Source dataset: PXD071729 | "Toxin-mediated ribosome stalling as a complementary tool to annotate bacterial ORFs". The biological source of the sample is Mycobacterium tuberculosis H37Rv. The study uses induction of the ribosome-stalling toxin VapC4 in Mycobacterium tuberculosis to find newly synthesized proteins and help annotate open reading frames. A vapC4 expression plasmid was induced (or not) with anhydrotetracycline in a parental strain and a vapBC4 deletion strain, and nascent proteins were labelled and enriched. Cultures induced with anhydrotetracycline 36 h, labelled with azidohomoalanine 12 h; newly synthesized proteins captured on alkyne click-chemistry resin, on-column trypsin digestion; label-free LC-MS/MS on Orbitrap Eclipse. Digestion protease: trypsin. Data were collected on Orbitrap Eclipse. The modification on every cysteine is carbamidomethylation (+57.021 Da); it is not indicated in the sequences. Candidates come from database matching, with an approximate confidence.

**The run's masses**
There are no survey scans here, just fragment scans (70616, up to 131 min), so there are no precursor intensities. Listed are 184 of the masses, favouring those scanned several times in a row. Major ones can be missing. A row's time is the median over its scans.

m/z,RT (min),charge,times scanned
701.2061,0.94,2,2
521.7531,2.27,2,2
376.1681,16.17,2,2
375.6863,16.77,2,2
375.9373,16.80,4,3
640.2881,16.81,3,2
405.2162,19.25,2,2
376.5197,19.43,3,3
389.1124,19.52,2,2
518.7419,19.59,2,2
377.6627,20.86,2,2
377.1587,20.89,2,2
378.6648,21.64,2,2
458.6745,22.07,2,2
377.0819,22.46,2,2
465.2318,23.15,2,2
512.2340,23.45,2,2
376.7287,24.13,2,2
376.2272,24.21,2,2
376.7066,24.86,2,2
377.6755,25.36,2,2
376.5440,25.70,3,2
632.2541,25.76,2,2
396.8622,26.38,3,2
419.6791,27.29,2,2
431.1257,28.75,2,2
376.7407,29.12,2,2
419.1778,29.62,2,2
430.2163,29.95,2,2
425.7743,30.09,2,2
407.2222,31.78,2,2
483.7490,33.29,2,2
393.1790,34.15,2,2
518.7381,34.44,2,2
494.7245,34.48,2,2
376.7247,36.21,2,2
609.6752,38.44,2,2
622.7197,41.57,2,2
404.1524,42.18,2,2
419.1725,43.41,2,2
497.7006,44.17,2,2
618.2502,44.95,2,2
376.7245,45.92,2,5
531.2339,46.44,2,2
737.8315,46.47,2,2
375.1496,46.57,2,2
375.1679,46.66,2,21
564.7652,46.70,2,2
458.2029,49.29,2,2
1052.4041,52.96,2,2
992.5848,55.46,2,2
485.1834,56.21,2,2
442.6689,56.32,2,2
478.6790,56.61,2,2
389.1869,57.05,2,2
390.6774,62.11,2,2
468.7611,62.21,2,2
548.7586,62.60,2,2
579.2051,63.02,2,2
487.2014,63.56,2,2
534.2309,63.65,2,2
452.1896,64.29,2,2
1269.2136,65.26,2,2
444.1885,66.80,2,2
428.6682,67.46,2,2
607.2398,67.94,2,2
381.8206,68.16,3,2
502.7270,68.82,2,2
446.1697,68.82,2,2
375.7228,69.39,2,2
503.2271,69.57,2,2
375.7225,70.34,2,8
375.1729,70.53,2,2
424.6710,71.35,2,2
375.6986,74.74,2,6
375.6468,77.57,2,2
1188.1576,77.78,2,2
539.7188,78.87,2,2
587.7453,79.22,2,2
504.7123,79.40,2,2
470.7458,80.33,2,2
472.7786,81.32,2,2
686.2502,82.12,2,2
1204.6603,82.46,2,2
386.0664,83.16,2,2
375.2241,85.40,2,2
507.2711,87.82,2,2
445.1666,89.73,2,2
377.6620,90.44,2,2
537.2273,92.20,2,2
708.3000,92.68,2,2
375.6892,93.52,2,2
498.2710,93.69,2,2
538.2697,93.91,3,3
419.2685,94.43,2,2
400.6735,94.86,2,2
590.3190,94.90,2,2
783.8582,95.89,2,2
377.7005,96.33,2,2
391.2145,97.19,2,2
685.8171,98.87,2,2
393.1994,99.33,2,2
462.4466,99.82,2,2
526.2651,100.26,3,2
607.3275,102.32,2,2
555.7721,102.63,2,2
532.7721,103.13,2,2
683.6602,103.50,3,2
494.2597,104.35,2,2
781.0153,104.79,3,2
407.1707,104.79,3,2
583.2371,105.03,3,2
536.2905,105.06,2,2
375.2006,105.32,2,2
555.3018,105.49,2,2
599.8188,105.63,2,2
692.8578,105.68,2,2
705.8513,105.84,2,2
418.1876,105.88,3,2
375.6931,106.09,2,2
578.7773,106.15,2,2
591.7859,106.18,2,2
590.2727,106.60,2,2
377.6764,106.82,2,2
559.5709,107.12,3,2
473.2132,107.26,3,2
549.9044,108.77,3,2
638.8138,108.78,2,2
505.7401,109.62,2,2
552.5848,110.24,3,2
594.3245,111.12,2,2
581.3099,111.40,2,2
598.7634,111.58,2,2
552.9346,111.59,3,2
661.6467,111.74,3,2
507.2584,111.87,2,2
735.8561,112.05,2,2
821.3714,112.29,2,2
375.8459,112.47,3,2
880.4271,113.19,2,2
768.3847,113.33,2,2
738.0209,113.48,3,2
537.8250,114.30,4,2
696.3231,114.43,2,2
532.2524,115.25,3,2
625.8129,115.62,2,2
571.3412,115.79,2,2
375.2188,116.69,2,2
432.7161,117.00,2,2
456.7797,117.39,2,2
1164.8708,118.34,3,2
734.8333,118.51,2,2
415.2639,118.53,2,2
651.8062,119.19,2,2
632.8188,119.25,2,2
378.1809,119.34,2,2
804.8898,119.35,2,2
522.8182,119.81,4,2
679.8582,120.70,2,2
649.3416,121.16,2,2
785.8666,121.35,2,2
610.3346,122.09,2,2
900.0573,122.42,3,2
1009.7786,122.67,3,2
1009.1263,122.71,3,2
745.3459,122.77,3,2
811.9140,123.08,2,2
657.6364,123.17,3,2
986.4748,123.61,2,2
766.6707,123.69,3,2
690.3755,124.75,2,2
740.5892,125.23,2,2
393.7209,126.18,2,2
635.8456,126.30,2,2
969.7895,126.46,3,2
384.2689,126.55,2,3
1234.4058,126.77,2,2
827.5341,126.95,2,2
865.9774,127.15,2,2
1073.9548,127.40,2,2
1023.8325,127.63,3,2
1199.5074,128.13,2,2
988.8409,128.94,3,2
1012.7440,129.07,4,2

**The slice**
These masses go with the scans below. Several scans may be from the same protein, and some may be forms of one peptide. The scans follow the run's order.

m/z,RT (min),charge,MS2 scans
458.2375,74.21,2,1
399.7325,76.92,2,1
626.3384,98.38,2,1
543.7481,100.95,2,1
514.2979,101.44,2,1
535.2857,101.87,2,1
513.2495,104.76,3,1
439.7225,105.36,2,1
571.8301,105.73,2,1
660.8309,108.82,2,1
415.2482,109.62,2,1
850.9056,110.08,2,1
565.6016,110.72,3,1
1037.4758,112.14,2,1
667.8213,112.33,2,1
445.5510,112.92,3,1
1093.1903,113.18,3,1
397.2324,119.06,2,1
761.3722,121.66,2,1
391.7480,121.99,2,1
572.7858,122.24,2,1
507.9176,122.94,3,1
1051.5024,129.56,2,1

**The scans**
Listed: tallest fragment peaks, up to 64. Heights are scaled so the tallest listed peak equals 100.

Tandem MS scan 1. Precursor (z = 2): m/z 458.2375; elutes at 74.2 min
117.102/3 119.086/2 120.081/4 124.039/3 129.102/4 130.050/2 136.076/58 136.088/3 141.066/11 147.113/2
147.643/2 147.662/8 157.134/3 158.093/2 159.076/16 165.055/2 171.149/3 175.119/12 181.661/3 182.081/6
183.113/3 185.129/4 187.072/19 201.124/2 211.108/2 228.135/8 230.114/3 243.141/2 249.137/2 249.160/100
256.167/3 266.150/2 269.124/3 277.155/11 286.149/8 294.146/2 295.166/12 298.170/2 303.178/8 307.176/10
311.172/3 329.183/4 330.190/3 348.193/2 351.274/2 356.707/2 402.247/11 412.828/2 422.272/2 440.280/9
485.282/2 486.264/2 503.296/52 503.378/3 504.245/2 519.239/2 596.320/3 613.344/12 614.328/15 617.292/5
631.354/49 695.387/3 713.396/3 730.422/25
Labelled peaks: -
What it could be: unidentified

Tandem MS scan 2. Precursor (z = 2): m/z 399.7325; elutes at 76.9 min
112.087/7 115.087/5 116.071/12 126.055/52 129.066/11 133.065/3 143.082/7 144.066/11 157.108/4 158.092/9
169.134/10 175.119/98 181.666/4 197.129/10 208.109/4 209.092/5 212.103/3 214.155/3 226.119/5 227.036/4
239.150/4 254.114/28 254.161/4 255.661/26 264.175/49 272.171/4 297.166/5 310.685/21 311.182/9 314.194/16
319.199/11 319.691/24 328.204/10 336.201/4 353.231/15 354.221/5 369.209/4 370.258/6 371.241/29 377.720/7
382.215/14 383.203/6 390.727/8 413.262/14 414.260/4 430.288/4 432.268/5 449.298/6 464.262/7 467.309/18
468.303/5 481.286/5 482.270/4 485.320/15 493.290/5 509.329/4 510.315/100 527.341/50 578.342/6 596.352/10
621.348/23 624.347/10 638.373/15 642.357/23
Labelled peaks:
112.087 → imm. R-NH3
157.108 → y1-H2O
158.092 → y1-NH3
175.119 → y1
254.161 → b2
390.727 → precursor-H2O^2+
432.268 → b4-H2O
596.352 → a6
624.347 → b6
642.357 → y6
What it could be:
1. RPPVSSR	uncertain
Source protein: Uncharacterized protein (ERS007741_02338, A0A655J2U6), if the peptide is right

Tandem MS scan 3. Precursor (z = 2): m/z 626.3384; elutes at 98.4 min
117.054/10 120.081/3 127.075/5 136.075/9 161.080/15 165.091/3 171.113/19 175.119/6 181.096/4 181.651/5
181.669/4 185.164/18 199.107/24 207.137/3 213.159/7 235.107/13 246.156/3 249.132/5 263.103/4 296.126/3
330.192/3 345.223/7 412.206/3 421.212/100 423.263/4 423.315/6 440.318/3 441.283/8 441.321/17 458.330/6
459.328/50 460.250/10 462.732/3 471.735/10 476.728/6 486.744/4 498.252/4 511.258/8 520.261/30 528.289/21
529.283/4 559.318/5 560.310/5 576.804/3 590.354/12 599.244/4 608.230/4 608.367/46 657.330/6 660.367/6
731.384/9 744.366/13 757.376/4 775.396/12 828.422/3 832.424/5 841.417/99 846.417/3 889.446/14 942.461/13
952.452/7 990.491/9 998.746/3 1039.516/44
Labelled peaks:
171.113 → int(PT-CO)
175.119 → y1
181.096 → int(PT-H2O)
185.164 → a2
199.107 → int(PT)
213.159 → b2
412.206 → y7-H2O^2+
421.212 → y7^2+
462.732 → y8-H2O^2+
471.735 → y8^2+
511.258 → y4-NH3
520.261 → y9^2+
528.289 → y4
576.804 → y10^2+
657.330 → y5
744.366 → y6
841.417 → y7
942.461 → y8
1039.516 → y9
What it could be:
1. VLPTPSEPQQR	secure
Source protein: Alpha-1,4-glucan:maltose-1-phosphate maltosyltransferase (glgE, P9WQ17)
Probable co-eluting peptide: SGYQYASGDTADTVDVAR, 3+, precursor 625.95. Ions: y2 246.156, y3 345.223, y4 460.250, y5 559.318, b5 599.244, y6 660.367, y7 775.396

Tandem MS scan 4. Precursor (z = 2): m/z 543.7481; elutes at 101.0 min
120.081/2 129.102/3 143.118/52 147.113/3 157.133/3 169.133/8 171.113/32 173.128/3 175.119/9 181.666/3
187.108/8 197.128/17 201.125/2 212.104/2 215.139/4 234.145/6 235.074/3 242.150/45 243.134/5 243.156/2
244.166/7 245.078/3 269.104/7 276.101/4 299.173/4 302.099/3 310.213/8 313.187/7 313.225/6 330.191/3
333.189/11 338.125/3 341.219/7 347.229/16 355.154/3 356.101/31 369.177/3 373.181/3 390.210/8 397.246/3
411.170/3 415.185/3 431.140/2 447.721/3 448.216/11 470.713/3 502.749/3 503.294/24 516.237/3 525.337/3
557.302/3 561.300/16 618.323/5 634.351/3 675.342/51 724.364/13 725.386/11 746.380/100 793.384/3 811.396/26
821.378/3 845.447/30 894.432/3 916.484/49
Labelled peaks:
175.119 → y1
212.104 → b3-CH4SO
276.101 → b3
333.189 → y3
448.216 → y4
470.713 → y8-H2O^2+
561.300 → y5
724.364 → y6
793.384 → y7-H2O
811.396 → y7
894.432 → y8-CH4SO
What it could be:
1. GAM[+15.9949]SYLDASR	probable
Source protein: Soj family protein (MT4037, Q7D4L7)
Probable co-eluting peptide: AVAVAGDISQR, 2+, precursor 543.80. Ions: b2 171.113, b3 242.150, b4 341.219, y3 390.210, y4 503.294, y5 618.323, y6 675.342, y7 746.380, y8 845.447, y9 916.484

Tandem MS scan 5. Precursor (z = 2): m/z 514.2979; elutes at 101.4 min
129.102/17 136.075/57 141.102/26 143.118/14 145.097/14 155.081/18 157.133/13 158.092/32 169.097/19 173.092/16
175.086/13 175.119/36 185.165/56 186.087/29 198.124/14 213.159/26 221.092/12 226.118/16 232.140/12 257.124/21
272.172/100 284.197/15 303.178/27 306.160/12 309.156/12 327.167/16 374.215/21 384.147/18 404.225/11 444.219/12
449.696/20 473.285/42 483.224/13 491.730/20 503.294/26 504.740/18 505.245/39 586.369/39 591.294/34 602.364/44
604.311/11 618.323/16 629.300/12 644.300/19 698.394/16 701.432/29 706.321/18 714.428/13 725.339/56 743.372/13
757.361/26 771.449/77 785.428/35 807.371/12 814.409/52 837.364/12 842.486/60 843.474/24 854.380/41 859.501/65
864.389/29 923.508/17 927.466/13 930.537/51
Labelled peaks:
141.102 → a2
158.092 → y1-NH3
169.097 → b2
175.119 → y1
198.124 → a3
226.118 → b3
309.156 → b4-H2O
327.167 → b4
404.225 → y4
503.294 → y5
602.364 → y6
701.432 → y7
859.501 → y9
930.537 → y10
What it could be:
1. PAGTVVVAGTR	secure
Source protein: Probable alcohol dehydrogenase adh (adh, P9WQC3)

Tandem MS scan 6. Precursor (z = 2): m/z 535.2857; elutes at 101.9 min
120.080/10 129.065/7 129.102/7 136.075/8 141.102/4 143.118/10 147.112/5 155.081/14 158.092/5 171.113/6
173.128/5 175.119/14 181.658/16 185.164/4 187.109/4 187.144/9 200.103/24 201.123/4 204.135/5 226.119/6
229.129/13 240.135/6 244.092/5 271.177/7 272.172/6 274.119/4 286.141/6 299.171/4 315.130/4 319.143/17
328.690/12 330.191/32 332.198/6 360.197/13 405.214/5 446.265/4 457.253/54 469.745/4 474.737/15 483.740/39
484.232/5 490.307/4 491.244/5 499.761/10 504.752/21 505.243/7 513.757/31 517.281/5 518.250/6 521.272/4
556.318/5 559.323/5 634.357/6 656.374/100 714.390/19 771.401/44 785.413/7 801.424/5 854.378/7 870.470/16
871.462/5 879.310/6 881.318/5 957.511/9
Labelled peaks:
129.065 → b2
158.092 → y1-NH3
175.119 → y1
200.103 → b3
271.177 → a4
272.172 → y2
286.141 → int(AVD)
299.171 → b4
328.690 → y6^2+
559.323 → y5
656.374 → y6
771.401 → y7
870.470 → y8
What it could be:
1. GAAVDPSSLPR	secure
Source protein: Multidrug resistance protein B homolog (emrB, P9WG89)

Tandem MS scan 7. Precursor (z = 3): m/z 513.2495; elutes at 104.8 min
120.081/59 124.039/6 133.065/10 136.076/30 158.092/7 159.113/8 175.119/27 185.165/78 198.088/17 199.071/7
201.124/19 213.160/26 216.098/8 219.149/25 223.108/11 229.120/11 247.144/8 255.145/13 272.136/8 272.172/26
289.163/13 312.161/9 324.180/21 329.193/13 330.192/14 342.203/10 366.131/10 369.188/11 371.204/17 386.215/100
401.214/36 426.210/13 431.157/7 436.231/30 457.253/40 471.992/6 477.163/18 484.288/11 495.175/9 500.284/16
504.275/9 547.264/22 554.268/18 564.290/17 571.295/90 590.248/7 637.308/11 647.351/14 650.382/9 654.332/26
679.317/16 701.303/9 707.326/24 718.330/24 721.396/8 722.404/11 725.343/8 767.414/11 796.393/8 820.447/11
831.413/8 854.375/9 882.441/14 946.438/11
Labelled peaks:
136.076 → imm. Y
158.092 → y1-NH3
175.119 → y1
185.165 → a2
201.124 → int(VE-CO)
213.160 → b2
229.120 → int(VE)
255.145 → y2-NH3
272.172 → y2
329.193 → y3
342.203 → b3
366.131 → int(SYD)
369.188 → y4-NH3
386.215 → y4
457.253 → y5
495.175 → int(ESYD)
554.268 → y6-NH3
571.295 → y6
654.332 → y7-CH4SO
701.303 → y7-NH3
707.326 → b6
718.330 → y7
767.414 → y8-CH4SO
831.413 → y8
882.441 → y9-CH4SO
946.438 → y9
What it could be:
1. IVESYDLM[+15.9949]NAGGPR	secure
Source protein: 3-oxoacyl-[acyl-carrier-protein] synthase 1 (kasA, P9WQD9)

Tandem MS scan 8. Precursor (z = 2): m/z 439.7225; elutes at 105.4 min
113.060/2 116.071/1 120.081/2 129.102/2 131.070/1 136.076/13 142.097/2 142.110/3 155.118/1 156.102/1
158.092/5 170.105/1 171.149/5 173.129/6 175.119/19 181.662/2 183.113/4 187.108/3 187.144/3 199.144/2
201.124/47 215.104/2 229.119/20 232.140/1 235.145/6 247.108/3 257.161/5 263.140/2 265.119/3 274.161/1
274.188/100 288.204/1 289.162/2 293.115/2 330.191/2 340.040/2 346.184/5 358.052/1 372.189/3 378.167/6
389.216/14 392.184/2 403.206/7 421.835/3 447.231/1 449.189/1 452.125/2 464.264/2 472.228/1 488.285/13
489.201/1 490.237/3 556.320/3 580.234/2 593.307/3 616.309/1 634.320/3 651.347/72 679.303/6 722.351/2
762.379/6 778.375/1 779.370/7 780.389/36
Labelled peaks:
120.081 → imm. F
129.102 → a2
158.092 → y1-NH3
175.119 → y1
464.264 → y4
593.307 → y5
722.351 → y6
779.370 → y7
What it could be:
1. VGEEAAFR	probable
Source protein: Probable cob(I)alamin adenosyltransferase CobO (Corrinoid adenosyltransferase) (Corrinoid adotransferase activity) (cobO, I6Y1V6)
Probable co-eluting peptide: VEYVDVR, 2+, precursor 440.23. Ions: b2 229.119, y2 274.188, y3 389.216, b3 392.184, y4 488.285, y5 651.347, y6 780.389

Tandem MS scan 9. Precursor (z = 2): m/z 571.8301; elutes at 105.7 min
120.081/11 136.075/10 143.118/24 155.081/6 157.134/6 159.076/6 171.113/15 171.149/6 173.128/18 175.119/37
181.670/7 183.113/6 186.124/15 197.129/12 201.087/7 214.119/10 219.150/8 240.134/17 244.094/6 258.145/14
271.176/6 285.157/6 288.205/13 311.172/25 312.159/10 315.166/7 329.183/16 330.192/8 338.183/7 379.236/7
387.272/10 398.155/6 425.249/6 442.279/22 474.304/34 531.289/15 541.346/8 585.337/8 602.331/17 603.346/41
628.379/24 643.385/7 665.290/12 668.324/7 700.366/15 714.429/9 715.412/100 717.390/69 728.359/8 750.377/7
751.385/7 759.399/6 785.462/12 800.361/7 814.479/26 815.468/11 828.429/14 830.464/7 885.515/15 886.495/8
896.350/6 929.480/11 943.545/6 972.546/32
Labelled peaks:
143.118 → a2
159.076 → int(SA)
171.113 → b2
175.119 → y1
197.129 → int(VP)
240.134 → b3-H2O
258.145 → b3
311.172 → b4-H2O
329.183 → b4
425.249 → y4-NH3
442.279 → y4
541.346 → y5
628.379 → y6
715.412 → y7
814.479 → y8
885.515 → y9
972.546 → y10
What it could be:
1. AVSAVSSVPAVR	secure
Source protein: Cytidylate kinase (cmk, P9WPA9)

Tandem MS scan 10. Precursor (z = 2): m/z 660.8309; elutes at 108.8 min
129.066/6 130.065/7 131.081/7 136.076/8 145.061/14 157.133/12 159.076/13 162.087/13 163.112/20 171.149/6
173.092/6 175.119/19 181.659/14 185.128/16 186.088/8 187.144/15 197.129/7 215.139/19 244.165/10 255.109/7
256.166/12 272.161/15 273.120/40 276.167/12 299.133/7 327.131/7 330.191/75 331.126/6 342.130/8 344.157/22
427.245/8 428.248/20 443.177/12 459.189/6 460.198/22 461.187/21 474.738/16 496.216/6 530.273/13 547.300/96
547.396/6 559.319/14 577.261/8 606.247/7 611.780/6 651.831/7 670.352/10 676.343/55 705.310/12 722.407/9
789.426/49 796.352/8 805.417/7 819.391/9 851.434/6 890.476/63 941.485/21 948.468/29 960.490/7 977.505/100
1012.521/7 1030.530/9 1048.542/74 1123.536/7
Labelled peaks:
131.081 → int(AS-CO)
145.061 → b2
159.076 → int(AS)
175.119 → y1
186.088 → int(GQ)
187.144 → int(TI-CO)
197.129 → int(TI-H2O)
215.139 → int(TI)
255.109 → b3-H2O
273.120 → b3
327.131 → b4-NH3
344.157 → b4
530.273 → y4-NH3
547.300 → y4
651.831 → precursor-H2O^2+
676.343 → y5
789.426 → y6
890.476 → y7
977.505 → y8
1030.530 → y9-H2O
1048.542 → y9
What it could be:
1. SGQASTIEPFQR	secure
Source protein: Soj family protein (MT4037, Q7D4L7)

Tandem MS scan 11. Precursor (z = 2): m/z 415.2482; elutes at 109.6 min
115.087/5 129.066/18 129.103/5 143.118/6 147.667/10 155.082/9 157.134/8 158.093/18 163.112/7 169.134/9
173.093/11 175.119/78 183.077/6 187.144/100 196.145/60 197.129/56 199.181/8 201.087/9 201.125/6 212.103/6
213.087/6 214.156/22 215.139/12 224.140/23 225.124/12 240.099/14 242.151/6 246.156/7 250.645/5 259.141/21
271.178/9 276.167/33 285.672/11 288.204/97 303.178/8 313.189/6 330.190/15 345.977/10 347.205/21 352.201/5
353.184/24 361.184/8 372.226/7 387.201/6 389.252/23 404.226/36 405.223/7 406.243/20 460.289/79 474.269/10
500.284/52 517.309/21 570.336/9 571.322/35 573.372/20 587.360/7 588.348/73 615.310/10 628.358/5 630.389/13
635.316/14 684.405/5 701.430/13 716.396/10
Labelled peaks:
129.066 → b2
158.093 → y1-NH3
175.119 → y1
214.156 → a3
224.140 → b3-H2O
242.151 → b3
246.156 → y2
250.645 → y5-NH3^2+
285.672 → y6-H2O^2+
303.178 → y3
313.189 → b4
406.243 → precursor-H2O^2+
500.284 → y5-NH3
517.309 → y5
570.336 → y6-H2O
571.322 → y6-NH3
588.348 → y6
684.405 → y7-NH3
701.430 → y7
What it could be:
1. GALATIGAR	favoured
2. GALAITGAR	outside chance
Source protein: CAAX prenyl protease 2/Lysostaphin resistance protein A-like domain-containing protein (Rv0804, I6Y4V2), if the peptide is right

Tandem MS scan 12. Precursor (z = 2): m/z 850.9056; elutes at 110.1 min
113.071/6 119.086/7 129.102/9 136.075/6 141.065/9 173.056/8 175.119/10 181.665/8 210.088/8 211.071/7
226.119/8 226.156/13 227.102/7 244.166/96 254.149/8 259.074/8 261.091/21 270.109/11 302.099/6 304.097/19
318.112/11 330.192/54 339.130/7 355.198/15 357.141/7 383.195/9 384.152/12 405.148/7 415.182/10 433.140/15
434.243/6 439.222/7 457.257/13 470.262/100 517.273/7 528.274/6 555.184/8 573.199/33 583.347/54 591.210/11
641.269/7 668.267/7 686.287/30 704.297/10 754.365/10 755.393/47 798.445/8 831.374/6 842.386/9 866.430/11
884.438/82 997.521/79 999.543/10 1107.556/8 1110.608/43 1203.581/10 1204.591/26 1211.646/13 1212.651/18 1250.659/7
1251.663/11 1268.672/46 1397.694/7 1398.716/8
Labelled peaks:
129.102 → y1-H2O
173.056 → b2
226.156 → y2-H2O
227.102 → int(PE)
244.166 → y2
261.091 → int(ME)
302.099 → int(EGD)
304.097 → b3
318.112 → int(GME)
355.198 → y3-H2O
383.195 → int(GDLP)
415.182 → int(IEGD)
433.140 → b4
470.262 → y4
573.199 → b6-H2O
583.347 → y5
591.210 → b6
686.287 → b7-H2O
704.297 → b7
755.393 → y7
842.386 → precursor-NH3^2+
866.430 → y8-H2O
884.438 → y8
997.521 → y9
1110.608 → y10
1211.646 → y11
1212.651 → y11 isotope
1250.659 → y12-H2O
1251.663 → y12-H2O isotope
1268.672 → y12
What it could be:
1. N[+0.9840]GMEGTLIEGDLPEPK	secure
Source protein: RNA polymerase-binding protein RbpA (rbpA, P9WHJ5)

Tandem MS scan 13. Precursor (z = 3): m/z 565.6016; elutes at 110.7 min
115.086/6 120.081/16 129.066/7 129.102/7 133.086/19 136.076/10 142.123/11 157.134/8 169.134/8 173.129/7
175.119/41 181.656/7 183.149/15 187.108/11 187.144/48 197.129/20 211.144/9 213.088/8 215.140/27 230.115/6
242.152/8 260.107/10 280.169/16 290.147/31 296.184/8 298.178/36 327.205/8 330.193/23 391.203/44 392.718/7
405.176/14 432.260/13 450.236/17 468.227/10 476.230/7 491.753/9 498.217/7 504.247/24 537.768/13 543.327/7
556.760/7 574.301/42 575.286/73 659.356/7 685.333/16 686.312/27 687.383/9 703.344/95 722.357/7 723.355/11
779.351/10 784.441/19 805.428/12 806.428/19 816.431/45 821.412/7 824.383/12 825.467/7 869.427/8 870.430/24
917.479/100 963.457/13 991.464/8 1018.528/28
Labelled peaks:
120.081 → imm. F
175.119 → y1
213.088 → b2-H2O
392.718 → y8^2+
491.753 → y10-H2O^2+
574.301 → y6
687.383 → y7
784.441 → y8
What it could be:
1. ETSTEFDTPIGAAAER	probable
Source protein: Soj family protein (MT4037, Q7D4L7)
Probable co-eluting peptide: LTTLQAVDDR, 2+, precursor 566.30. Ions: b2 215.140, y2 290.147, y3 405.176, y4 504.247, y5 575.286, y6 703.344, y7 816.431, y8 917.479, y9 1018.528

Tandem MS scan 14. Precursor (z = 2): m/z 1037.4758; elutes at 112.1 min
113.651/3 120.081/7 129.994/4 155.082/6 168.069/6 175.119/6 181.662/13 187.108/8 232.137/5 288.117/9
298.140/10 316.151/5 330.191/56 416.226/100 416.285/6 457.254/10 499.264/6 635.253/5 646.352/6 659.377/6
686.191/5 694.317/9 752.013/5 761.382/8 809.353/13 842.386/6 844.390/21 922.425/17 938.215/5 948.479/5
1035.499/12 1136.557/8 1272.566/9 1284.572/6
Labelled peaks:
155.082 → int(PG)
175.119 → y1
187.108 → b2
288.117 → int(SEA)
298.140 → b3-H2O
316.151 → b3
416.226 → y4
694.317 → y6
809.353 → y7
844.390 → y15^2+
922.425 → y8
1035.499 → y9
1136.557 → y10
What it could be:
1. VSEAPGYSM[+15.9949]TIIDYDPGSR	secure
Source protein: Soj family protein (MT4037, Q7D4L7)

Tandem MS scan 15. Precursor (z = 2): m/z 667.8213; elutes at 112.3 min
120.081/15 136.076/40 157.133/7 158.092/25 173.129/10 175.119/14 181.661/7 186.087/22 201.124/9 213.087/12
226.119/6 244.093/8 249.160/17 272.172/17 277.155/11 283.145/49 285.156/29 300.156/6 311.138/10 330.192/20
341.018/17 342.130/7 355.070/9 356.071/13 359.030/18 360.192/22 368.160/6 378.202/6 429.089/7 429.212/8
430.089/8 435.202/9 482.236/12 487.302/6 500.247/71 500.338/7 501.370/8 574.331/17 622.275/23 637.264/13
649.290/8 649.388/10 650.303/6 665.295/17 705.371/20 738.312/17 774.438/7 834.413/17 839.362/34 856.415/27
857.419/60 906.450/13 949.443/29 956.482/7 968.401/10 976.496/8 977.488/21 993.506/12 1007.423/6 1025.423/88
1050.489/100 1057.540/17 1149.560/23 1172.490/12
Labelled peaks:
158.092 → a2
175.119 → y1
186.087 → b2
285.156 → b3
487.302 → y4
574.331 → y5
705.371 → y6
834.413 → y7
949.443 → y8
1050.489 → y9
1149.560 → y10
What it could be:
1. NAVTDEMSAQLR	secure
Source protein: Probable enoyl-CoA hydratase EchA14 (echA14, P9WNN5)

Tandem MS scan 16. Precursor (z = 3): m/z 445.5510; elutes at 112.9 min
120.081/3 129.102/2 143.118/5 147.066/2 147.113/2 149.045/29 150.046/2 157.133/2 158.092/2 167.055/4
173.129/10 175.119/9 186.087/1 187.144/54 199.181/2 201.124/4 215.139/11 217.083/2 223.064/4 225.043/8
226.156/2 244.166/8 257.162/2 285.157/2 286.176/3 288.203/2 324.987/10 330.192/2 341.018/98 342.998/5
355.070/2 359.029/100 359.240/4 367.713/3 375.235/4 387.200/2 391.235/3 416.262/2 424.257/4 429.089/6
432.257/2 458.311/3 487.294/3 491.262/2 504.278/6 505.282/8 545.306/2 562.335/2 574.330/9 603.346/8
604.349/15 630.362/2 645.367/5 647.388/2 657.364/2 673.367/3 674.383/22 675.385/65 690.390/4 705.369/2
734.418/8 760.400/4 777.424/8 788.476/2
The same neutral mass as scan 15, in a different charge state. Shared peaks include that scan's b2, b3, y1, y4, y5 and y6.
Labelled peaks:
158.092 → a2
175.119 → y1
186.087 → b2
257.162 → a3
285.157 → b3
288.203 → y2
416.262 → y3
487.294 → y4
574.330 → y5
705.369 → y6
What it could be:
1. NAVTDEMSAQLR	probable
Source protein: Probable enoyl-CoA hydratase EchA14 (echA14, P9WNN5)
Probable co-eluting peptide: TLAVETVR, 2+, precursor 444.76. Ions: b2 215.139, b3 286.176, y3 375.235, y4 504.278, y5 603.346, y6 674.383

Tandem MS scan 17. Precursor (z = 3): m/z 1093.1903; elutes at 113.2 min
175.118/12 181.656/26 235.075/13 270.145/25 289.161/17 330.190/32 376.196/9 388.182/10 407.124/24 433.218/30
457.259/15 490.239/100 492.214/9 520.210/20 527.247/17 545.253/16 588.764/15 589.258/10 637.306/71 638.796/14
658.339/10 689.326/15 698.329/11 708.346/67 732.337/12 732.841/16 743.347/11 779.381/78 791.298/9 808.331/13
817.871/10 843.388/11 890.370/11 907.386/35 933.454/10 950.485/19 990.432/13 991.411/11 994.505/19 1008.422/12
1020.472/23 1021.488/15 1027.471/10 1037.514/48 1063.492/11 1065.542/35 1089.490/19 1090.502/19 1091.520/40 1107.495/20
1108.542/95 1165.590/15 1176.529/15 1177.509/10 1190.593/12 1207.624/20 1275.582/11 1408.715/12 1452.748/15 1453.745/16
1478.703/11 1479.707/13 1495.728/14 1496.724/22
Labelled peaks:
175.118 → y1
235.075 → b2
289.161 → y3
376.196 → y4
388.182 → int(SSNV)
407.124 → b4
433.218 → y5
490.239 → y6
492.214 → a5
520.210 → b5
637.306 → y7
708.346 → y8
779.381 → y9
791.298 → b8-NH3
843.388 → b9-CH4SO
890.370 → b9-NH3
907.386 → b9
933.454 → y10-NH3
950.485 → y10
990.432 → b10-H2O
991.411 → b10-NH3
1008.422 → b10
1020.472 → y11-NH3
1037.514 → y11
1089.490 → b11-H2O
1090.502 → b11-H2O isotope
1091.520 → y12-NH3
1107.495 → b11
1108.542 → y12
1176.529 → b12-H2O
1177.509 → b12-NH3
1190.593 → y13-NH3
1207.624 → y13
1275.582 → b13-H2O
1408.715 → y15
1478.703 → y16-NH3
1479.707 → y16-NH3 isotope
1495.728 → y16
1496.724 → y16 isotope
What it could be:
1. M[+15.9949]SGDLSSNVTVSVTSSTISSNVASK[+43.0058]AAFGGSGGR	probable
Source protein: Keratin, type II cytoskeletal 2 epidermal (KRT2, P35908, Homo sapiens) (or a close relative), a common contaminant

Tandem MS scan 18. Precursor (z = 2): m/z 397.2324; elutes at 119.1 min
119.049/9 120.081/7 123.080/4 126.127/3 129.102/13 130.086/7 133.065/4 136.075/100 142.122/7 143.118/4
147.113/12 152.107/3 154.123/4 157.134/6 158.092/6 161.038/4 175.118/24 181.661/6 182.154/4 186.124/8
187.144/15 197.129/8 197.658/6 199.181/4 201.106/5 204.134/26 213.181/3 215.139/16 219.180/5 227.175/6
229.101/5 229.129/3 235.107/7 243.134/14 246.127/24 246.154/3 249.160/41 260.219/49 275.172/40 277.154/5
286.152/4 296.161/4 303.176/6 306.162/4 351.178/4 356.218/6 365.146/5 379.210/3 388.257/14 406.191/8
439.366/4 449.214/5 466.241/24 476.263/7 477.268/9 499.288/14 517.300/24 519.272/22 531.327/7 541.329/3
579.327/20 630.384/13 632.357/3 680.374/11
Labelled peaks:
136.075 → imm. Y
158.092 → y1-NH3
175.118 → y1
187.144 → a2
197.129 → b2-H2O
215.139 → b2
286.152 → y3-NH3
303.176 → y3
449.214 → y4-NH3
466.241 → y4
579.327 → y5
680.374 → y6
What it could be:
1. LTIYAGR	secure
Source protein: DUF190 domain-containing protein (Rv3071, P95087)
Probable co-eluting peptide: YLEIAGK, 2+, precursor 397.23. Ions: y1 147.113, y2 204.134, y3 275.172, b2 277.154, y4 388.257, y5 517.300, y6 630.384

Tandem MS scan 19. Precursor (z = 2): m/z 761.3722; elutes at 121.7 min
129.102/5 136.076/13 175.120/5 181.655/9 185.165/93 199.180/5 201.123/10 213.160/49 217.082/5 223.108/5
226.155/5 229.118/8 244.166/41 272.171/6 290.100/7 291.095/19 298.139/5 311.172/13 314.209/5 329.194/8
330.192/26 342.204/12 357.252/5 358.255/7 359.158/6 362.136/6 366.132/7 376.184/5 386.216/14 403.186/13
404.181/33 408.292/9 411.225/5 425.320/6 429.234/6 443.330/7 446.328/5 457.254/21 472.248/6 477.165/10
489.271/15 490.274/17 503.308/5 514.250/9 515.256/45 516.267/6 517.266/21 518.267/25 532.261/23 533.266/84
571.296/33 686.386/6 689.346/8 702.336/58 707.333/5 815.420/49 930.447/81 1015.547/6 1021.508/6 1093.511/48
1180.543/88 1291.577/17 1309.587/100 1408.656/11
Relative to scan 7, this peptide measures about 16.00 Da lighter. Shared peaks include that scan's b2, b3, y1, y2, y3, y4, y5 and y6. Moved by the same mass: that scan's y7 to 702.336, y8 to 815.420, y9 to 930.447.
Labelled peaks:
136.076 → imm. Y
175.120 → y1
185.165 → a2
201.123 → int(VE-CO)
213.160 → b2
217.082 → int(ES)
229.118 → int(VE)
272.171 → y2
314.209 → a3
329.194 → y3
342.204 → b3
366.132 → int(SYD)
386.216 → y4
411.225 → b4-H2O
429.234 → b4
457.254 → y5
571.296 → y6
702.336 → y7
815.420 → y8
930.447 → y9
1093.511 → y10
1180.543 → y11
1291.577 → y12-H2O
1309.587 → y12
1408.656 → y13
What it could be:
1. IVESYDLMNAGGPR	secure
Source protein: 3-oxoacyl-[acyl-carrier-protein] synthase 1 (kasA, P9WQD9)

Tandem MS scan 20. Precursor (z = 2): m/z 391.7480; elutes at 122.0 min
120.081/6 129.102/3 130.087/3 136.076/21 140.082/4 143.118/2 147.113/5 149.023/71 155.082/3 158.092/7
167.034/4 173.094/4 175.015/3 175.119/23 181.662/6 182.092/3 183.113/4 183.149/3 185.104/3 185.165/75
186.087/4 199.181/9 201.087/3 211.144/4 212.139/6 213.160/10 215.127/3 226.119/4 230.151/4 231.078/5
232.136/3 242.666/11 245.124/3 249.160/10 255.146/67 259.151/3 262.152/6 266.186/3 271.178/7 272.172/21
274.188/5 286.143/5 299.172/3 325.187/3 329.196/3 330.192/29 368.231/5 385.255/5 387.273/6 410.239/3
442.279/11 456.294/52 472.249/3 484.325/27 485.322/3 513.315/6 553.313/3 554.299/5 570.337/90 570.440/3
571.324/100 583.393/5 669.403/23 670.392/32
Labelled peaks:
158.092 → y1-NH3
175.119 → y1
185.165 → a2
186.087 → int(GAG)
213.160 → b2
255.146 → y2-NH3
272.172 → y2
299.172 → int(GAGL)
368.231 → y3-NH3
385.255 → y3
442.279 → y4
513.315 → y5
553.313 → y6-NH3
570.337 → y6
669.403 → y7
What it could be:
1. IVGAGLPR	secure
Source protein: Probable protease II PtrBa [first part] (Oligopeptidase B) (ptrBa, P71835)

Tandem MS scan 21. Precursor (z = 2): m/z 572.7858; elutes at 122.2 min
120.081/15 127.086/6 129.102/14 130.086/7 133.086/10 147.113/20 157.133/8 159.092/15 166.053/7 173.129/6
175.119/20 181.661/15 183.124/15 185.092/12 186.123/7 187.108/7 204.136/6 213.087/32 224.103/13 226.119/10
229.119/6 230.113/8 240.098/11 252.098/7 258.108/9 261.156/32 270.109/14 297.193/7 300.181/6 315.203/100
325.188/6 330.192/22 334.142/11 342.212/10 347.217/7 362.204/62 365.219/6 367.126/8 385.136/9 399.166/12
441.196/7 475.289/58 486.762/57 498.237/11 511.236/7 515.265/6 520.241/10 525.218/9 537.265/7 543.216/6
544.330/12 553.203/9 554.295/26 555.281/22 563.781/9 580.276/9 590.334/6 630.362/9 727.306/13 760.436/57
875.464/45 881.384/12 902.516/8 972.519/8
Labelled peaks:
129.102 → y1-H2O
130.086 → y1-NH3
147.113 → y1
159.092 → imm. W
185.092 → int(PD-CO)
186.123 → y2-H2O
187.108 → y2-NH3
204.136 → y2
213.087 → int(PD)
252.098 → b3-H2O
261.156 → y3
270.109 → b3
362.204 → y4
367.126 → b4-H2O
385.136 → b4
399.166 → int(PDW)
475.289 → y5
486.762 → y9^2+
498.237 → int(PDWV)
553.203 → b5-H2O
563.781 → precursor-H2O^2+
760.436 → y7
875.464 → y8
972.519 → y9
What it could be:
1. DGPDWVITGGK	secure
Source protein: Acyl-CoA dehydrogenase FadE7 (fadE7, P95208)

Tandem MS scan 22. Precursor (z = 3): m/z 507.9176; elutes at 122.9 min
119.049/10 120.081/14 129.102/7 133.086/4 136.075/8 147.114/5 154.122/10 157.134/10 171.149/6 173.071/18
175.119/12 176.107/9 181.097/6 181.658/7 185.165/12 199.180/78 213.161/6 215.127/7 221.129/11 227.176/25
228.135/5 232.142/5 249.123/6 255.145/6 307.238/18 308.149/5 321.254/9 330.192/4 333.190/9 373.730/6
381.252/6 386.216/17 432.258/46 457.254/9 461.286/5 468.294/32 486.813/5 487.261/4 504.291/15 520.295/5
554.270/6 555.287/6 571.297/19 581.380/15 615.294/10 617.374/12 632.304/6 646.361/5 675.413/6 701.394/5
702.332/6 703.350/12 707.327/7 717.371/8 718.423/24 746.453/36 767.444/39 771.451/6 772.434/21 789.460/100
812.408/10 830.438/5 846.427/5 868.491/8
Same neutral mass as scan 19, at another charge. Shared peaks include that scan's b2, y1, y4, y5, y6 and y7.
Labelled peaks:
136.075 → imm. Y
175.119 → y1
185.165 → a2
213.161 → b2
255.145 → y2-NH3
386.216 → y4
457.254 → y5
554.270 → y6-NH3
571.297 → y6
702.332 → y7
707.327 → b6
What it could be:
1. IVESYDLMNAGGPR	probable
Source protein: 3-oxoacyl-[acyl-carrier-protein] synthase 1 (kasA, P9WQD9)

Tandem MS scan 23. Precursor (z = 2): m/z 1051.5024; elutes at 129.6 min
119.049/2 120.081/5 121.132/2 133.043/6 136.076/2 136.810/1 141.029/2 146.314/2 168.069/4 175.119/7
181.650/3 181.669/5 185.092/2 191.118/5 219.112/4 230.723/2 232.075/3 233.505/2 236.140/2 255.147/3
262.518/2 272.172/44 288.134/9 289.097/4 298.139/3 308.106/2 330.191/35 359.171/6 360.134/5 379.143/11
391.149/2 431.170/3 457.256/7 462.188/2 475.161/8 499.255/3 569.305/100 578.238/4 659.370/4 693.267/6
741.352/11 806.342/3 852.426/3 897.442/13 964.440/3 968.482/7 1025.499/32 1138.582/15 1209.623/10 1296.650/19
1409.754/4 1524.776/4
Labelled peaks:
120.081 → imm. F
133.043 → imm. C(cam)
175.119 → y1
191.118 → a2
219.112 → b2
232.075 → int(CA)
255.147 → y2-NH3
272.172 → y2
289.097 → int(CAG)
298.139 → int(PAE)
308.106 → int(FC)
360.134 → int(CAGA)
379.143 → b3
569.305 → y5
578.238 → b6
693.267 → b7
741.352 → y7
806.342 → b8
897.442 → y9
968.482 → y10
1025.499 → y11
1138.582 → y12
1209.623 → y13
1296.650 → y14
1524.776 → y16
What it could be:
1. AFCAGADLSALGAGVGDPAEPR	secure
Source protein: Probable enoyl-CoA hydratase EchA14 (echA14, P9WNN5)

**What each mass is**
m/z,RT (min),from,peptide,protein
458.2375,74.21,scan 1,not assigned,-
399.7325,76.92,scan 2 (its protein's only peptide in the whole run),RPPVSSR (uncertain),"Uncharacterized protein (A0A655J2U6), if the peptide is right (rests on one peptide)"
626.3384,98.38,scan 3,VLPTPSEPQQR,glgE
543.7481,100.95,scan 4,GAM[+15.9949]SYLDASR,Soj family protein (Q7D4L7)
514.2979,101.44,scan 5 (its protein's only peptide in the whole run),PAGTVVVAGTR,adh (rests on one peptide)
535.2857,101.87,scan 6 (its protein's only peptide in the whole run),GAAVDPSSLPR,emrB (rests on one peptide)
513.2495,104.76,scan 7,IVESYDLM[+15.9949]NAGGPR,kasA
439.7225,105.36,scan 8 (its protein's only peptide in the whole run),VGEEAAFR,cobO (rests on one peptide)
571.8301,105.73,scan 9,AVSAVSSVPAVR,cmk
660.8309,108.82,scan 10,SGQASTIEPFQR,Soj family protein (Q7D4L7)
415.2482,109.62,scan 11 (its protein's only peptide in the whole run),GALATIGAR (uncertain),"CAAX prenyl protease 2/Lysostaphin resistance protein A-like domain-containing protein (I6Y4V2), if the peptide is right (rests on one peptide)"
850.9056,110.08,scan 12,N[+0.9840]GMEGTLIEGDLPEPK,rbpA
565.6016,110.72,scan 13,ETSTEFDTPIGAAAER,Soj family protein (Q7D4L7)
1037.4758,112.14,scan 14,VSEAPGYSM[+15.9949]TIIDYDPGSR,Soj family protein (Q7D4L7)
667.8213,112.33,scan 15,NAVTDEMSAQLR,echA14
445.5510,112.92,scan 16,NAVTDEMSAQLR,echA14
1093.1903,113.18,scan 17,M[+15.9949]SGDLSSNVTVSVTSSTISSNVASK[+43.0058]AAFGGSGGR,"KRT2 of Homo sapiens (or a close relative), a contaminant"
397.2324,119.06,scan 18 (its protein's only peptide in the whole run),LTIYAGR,DUF190 domain-containing protein (P95087) (rests on one peptide)
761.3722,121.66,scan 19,IVESYDLMNAGGPR,kasA
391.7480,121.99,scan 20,IVGAGLPR,ptrBa
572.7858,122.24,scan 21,DGPDWVITGGK,fadE7
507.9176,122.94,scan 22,IVESYDLMNAGGPR,kasA
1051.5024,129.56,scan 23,AFCAGADLSALGAGVGDPAEPR,echA14

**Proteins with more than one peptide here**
- Scans 4, 10, 13 and 14: 4 peptides of Soj family protein (MT4037, Q7D4L7). These scans cover residues 52-63, 85-100 and 338-366 of its 381 residues.
- Scans 15, 16 and 23: 2 peptides of Probable enoyl-CoA hydratase EchA14 (echA14, P9WNN5). These scans cover residues 27-38 and 61-82 of its 256 residues.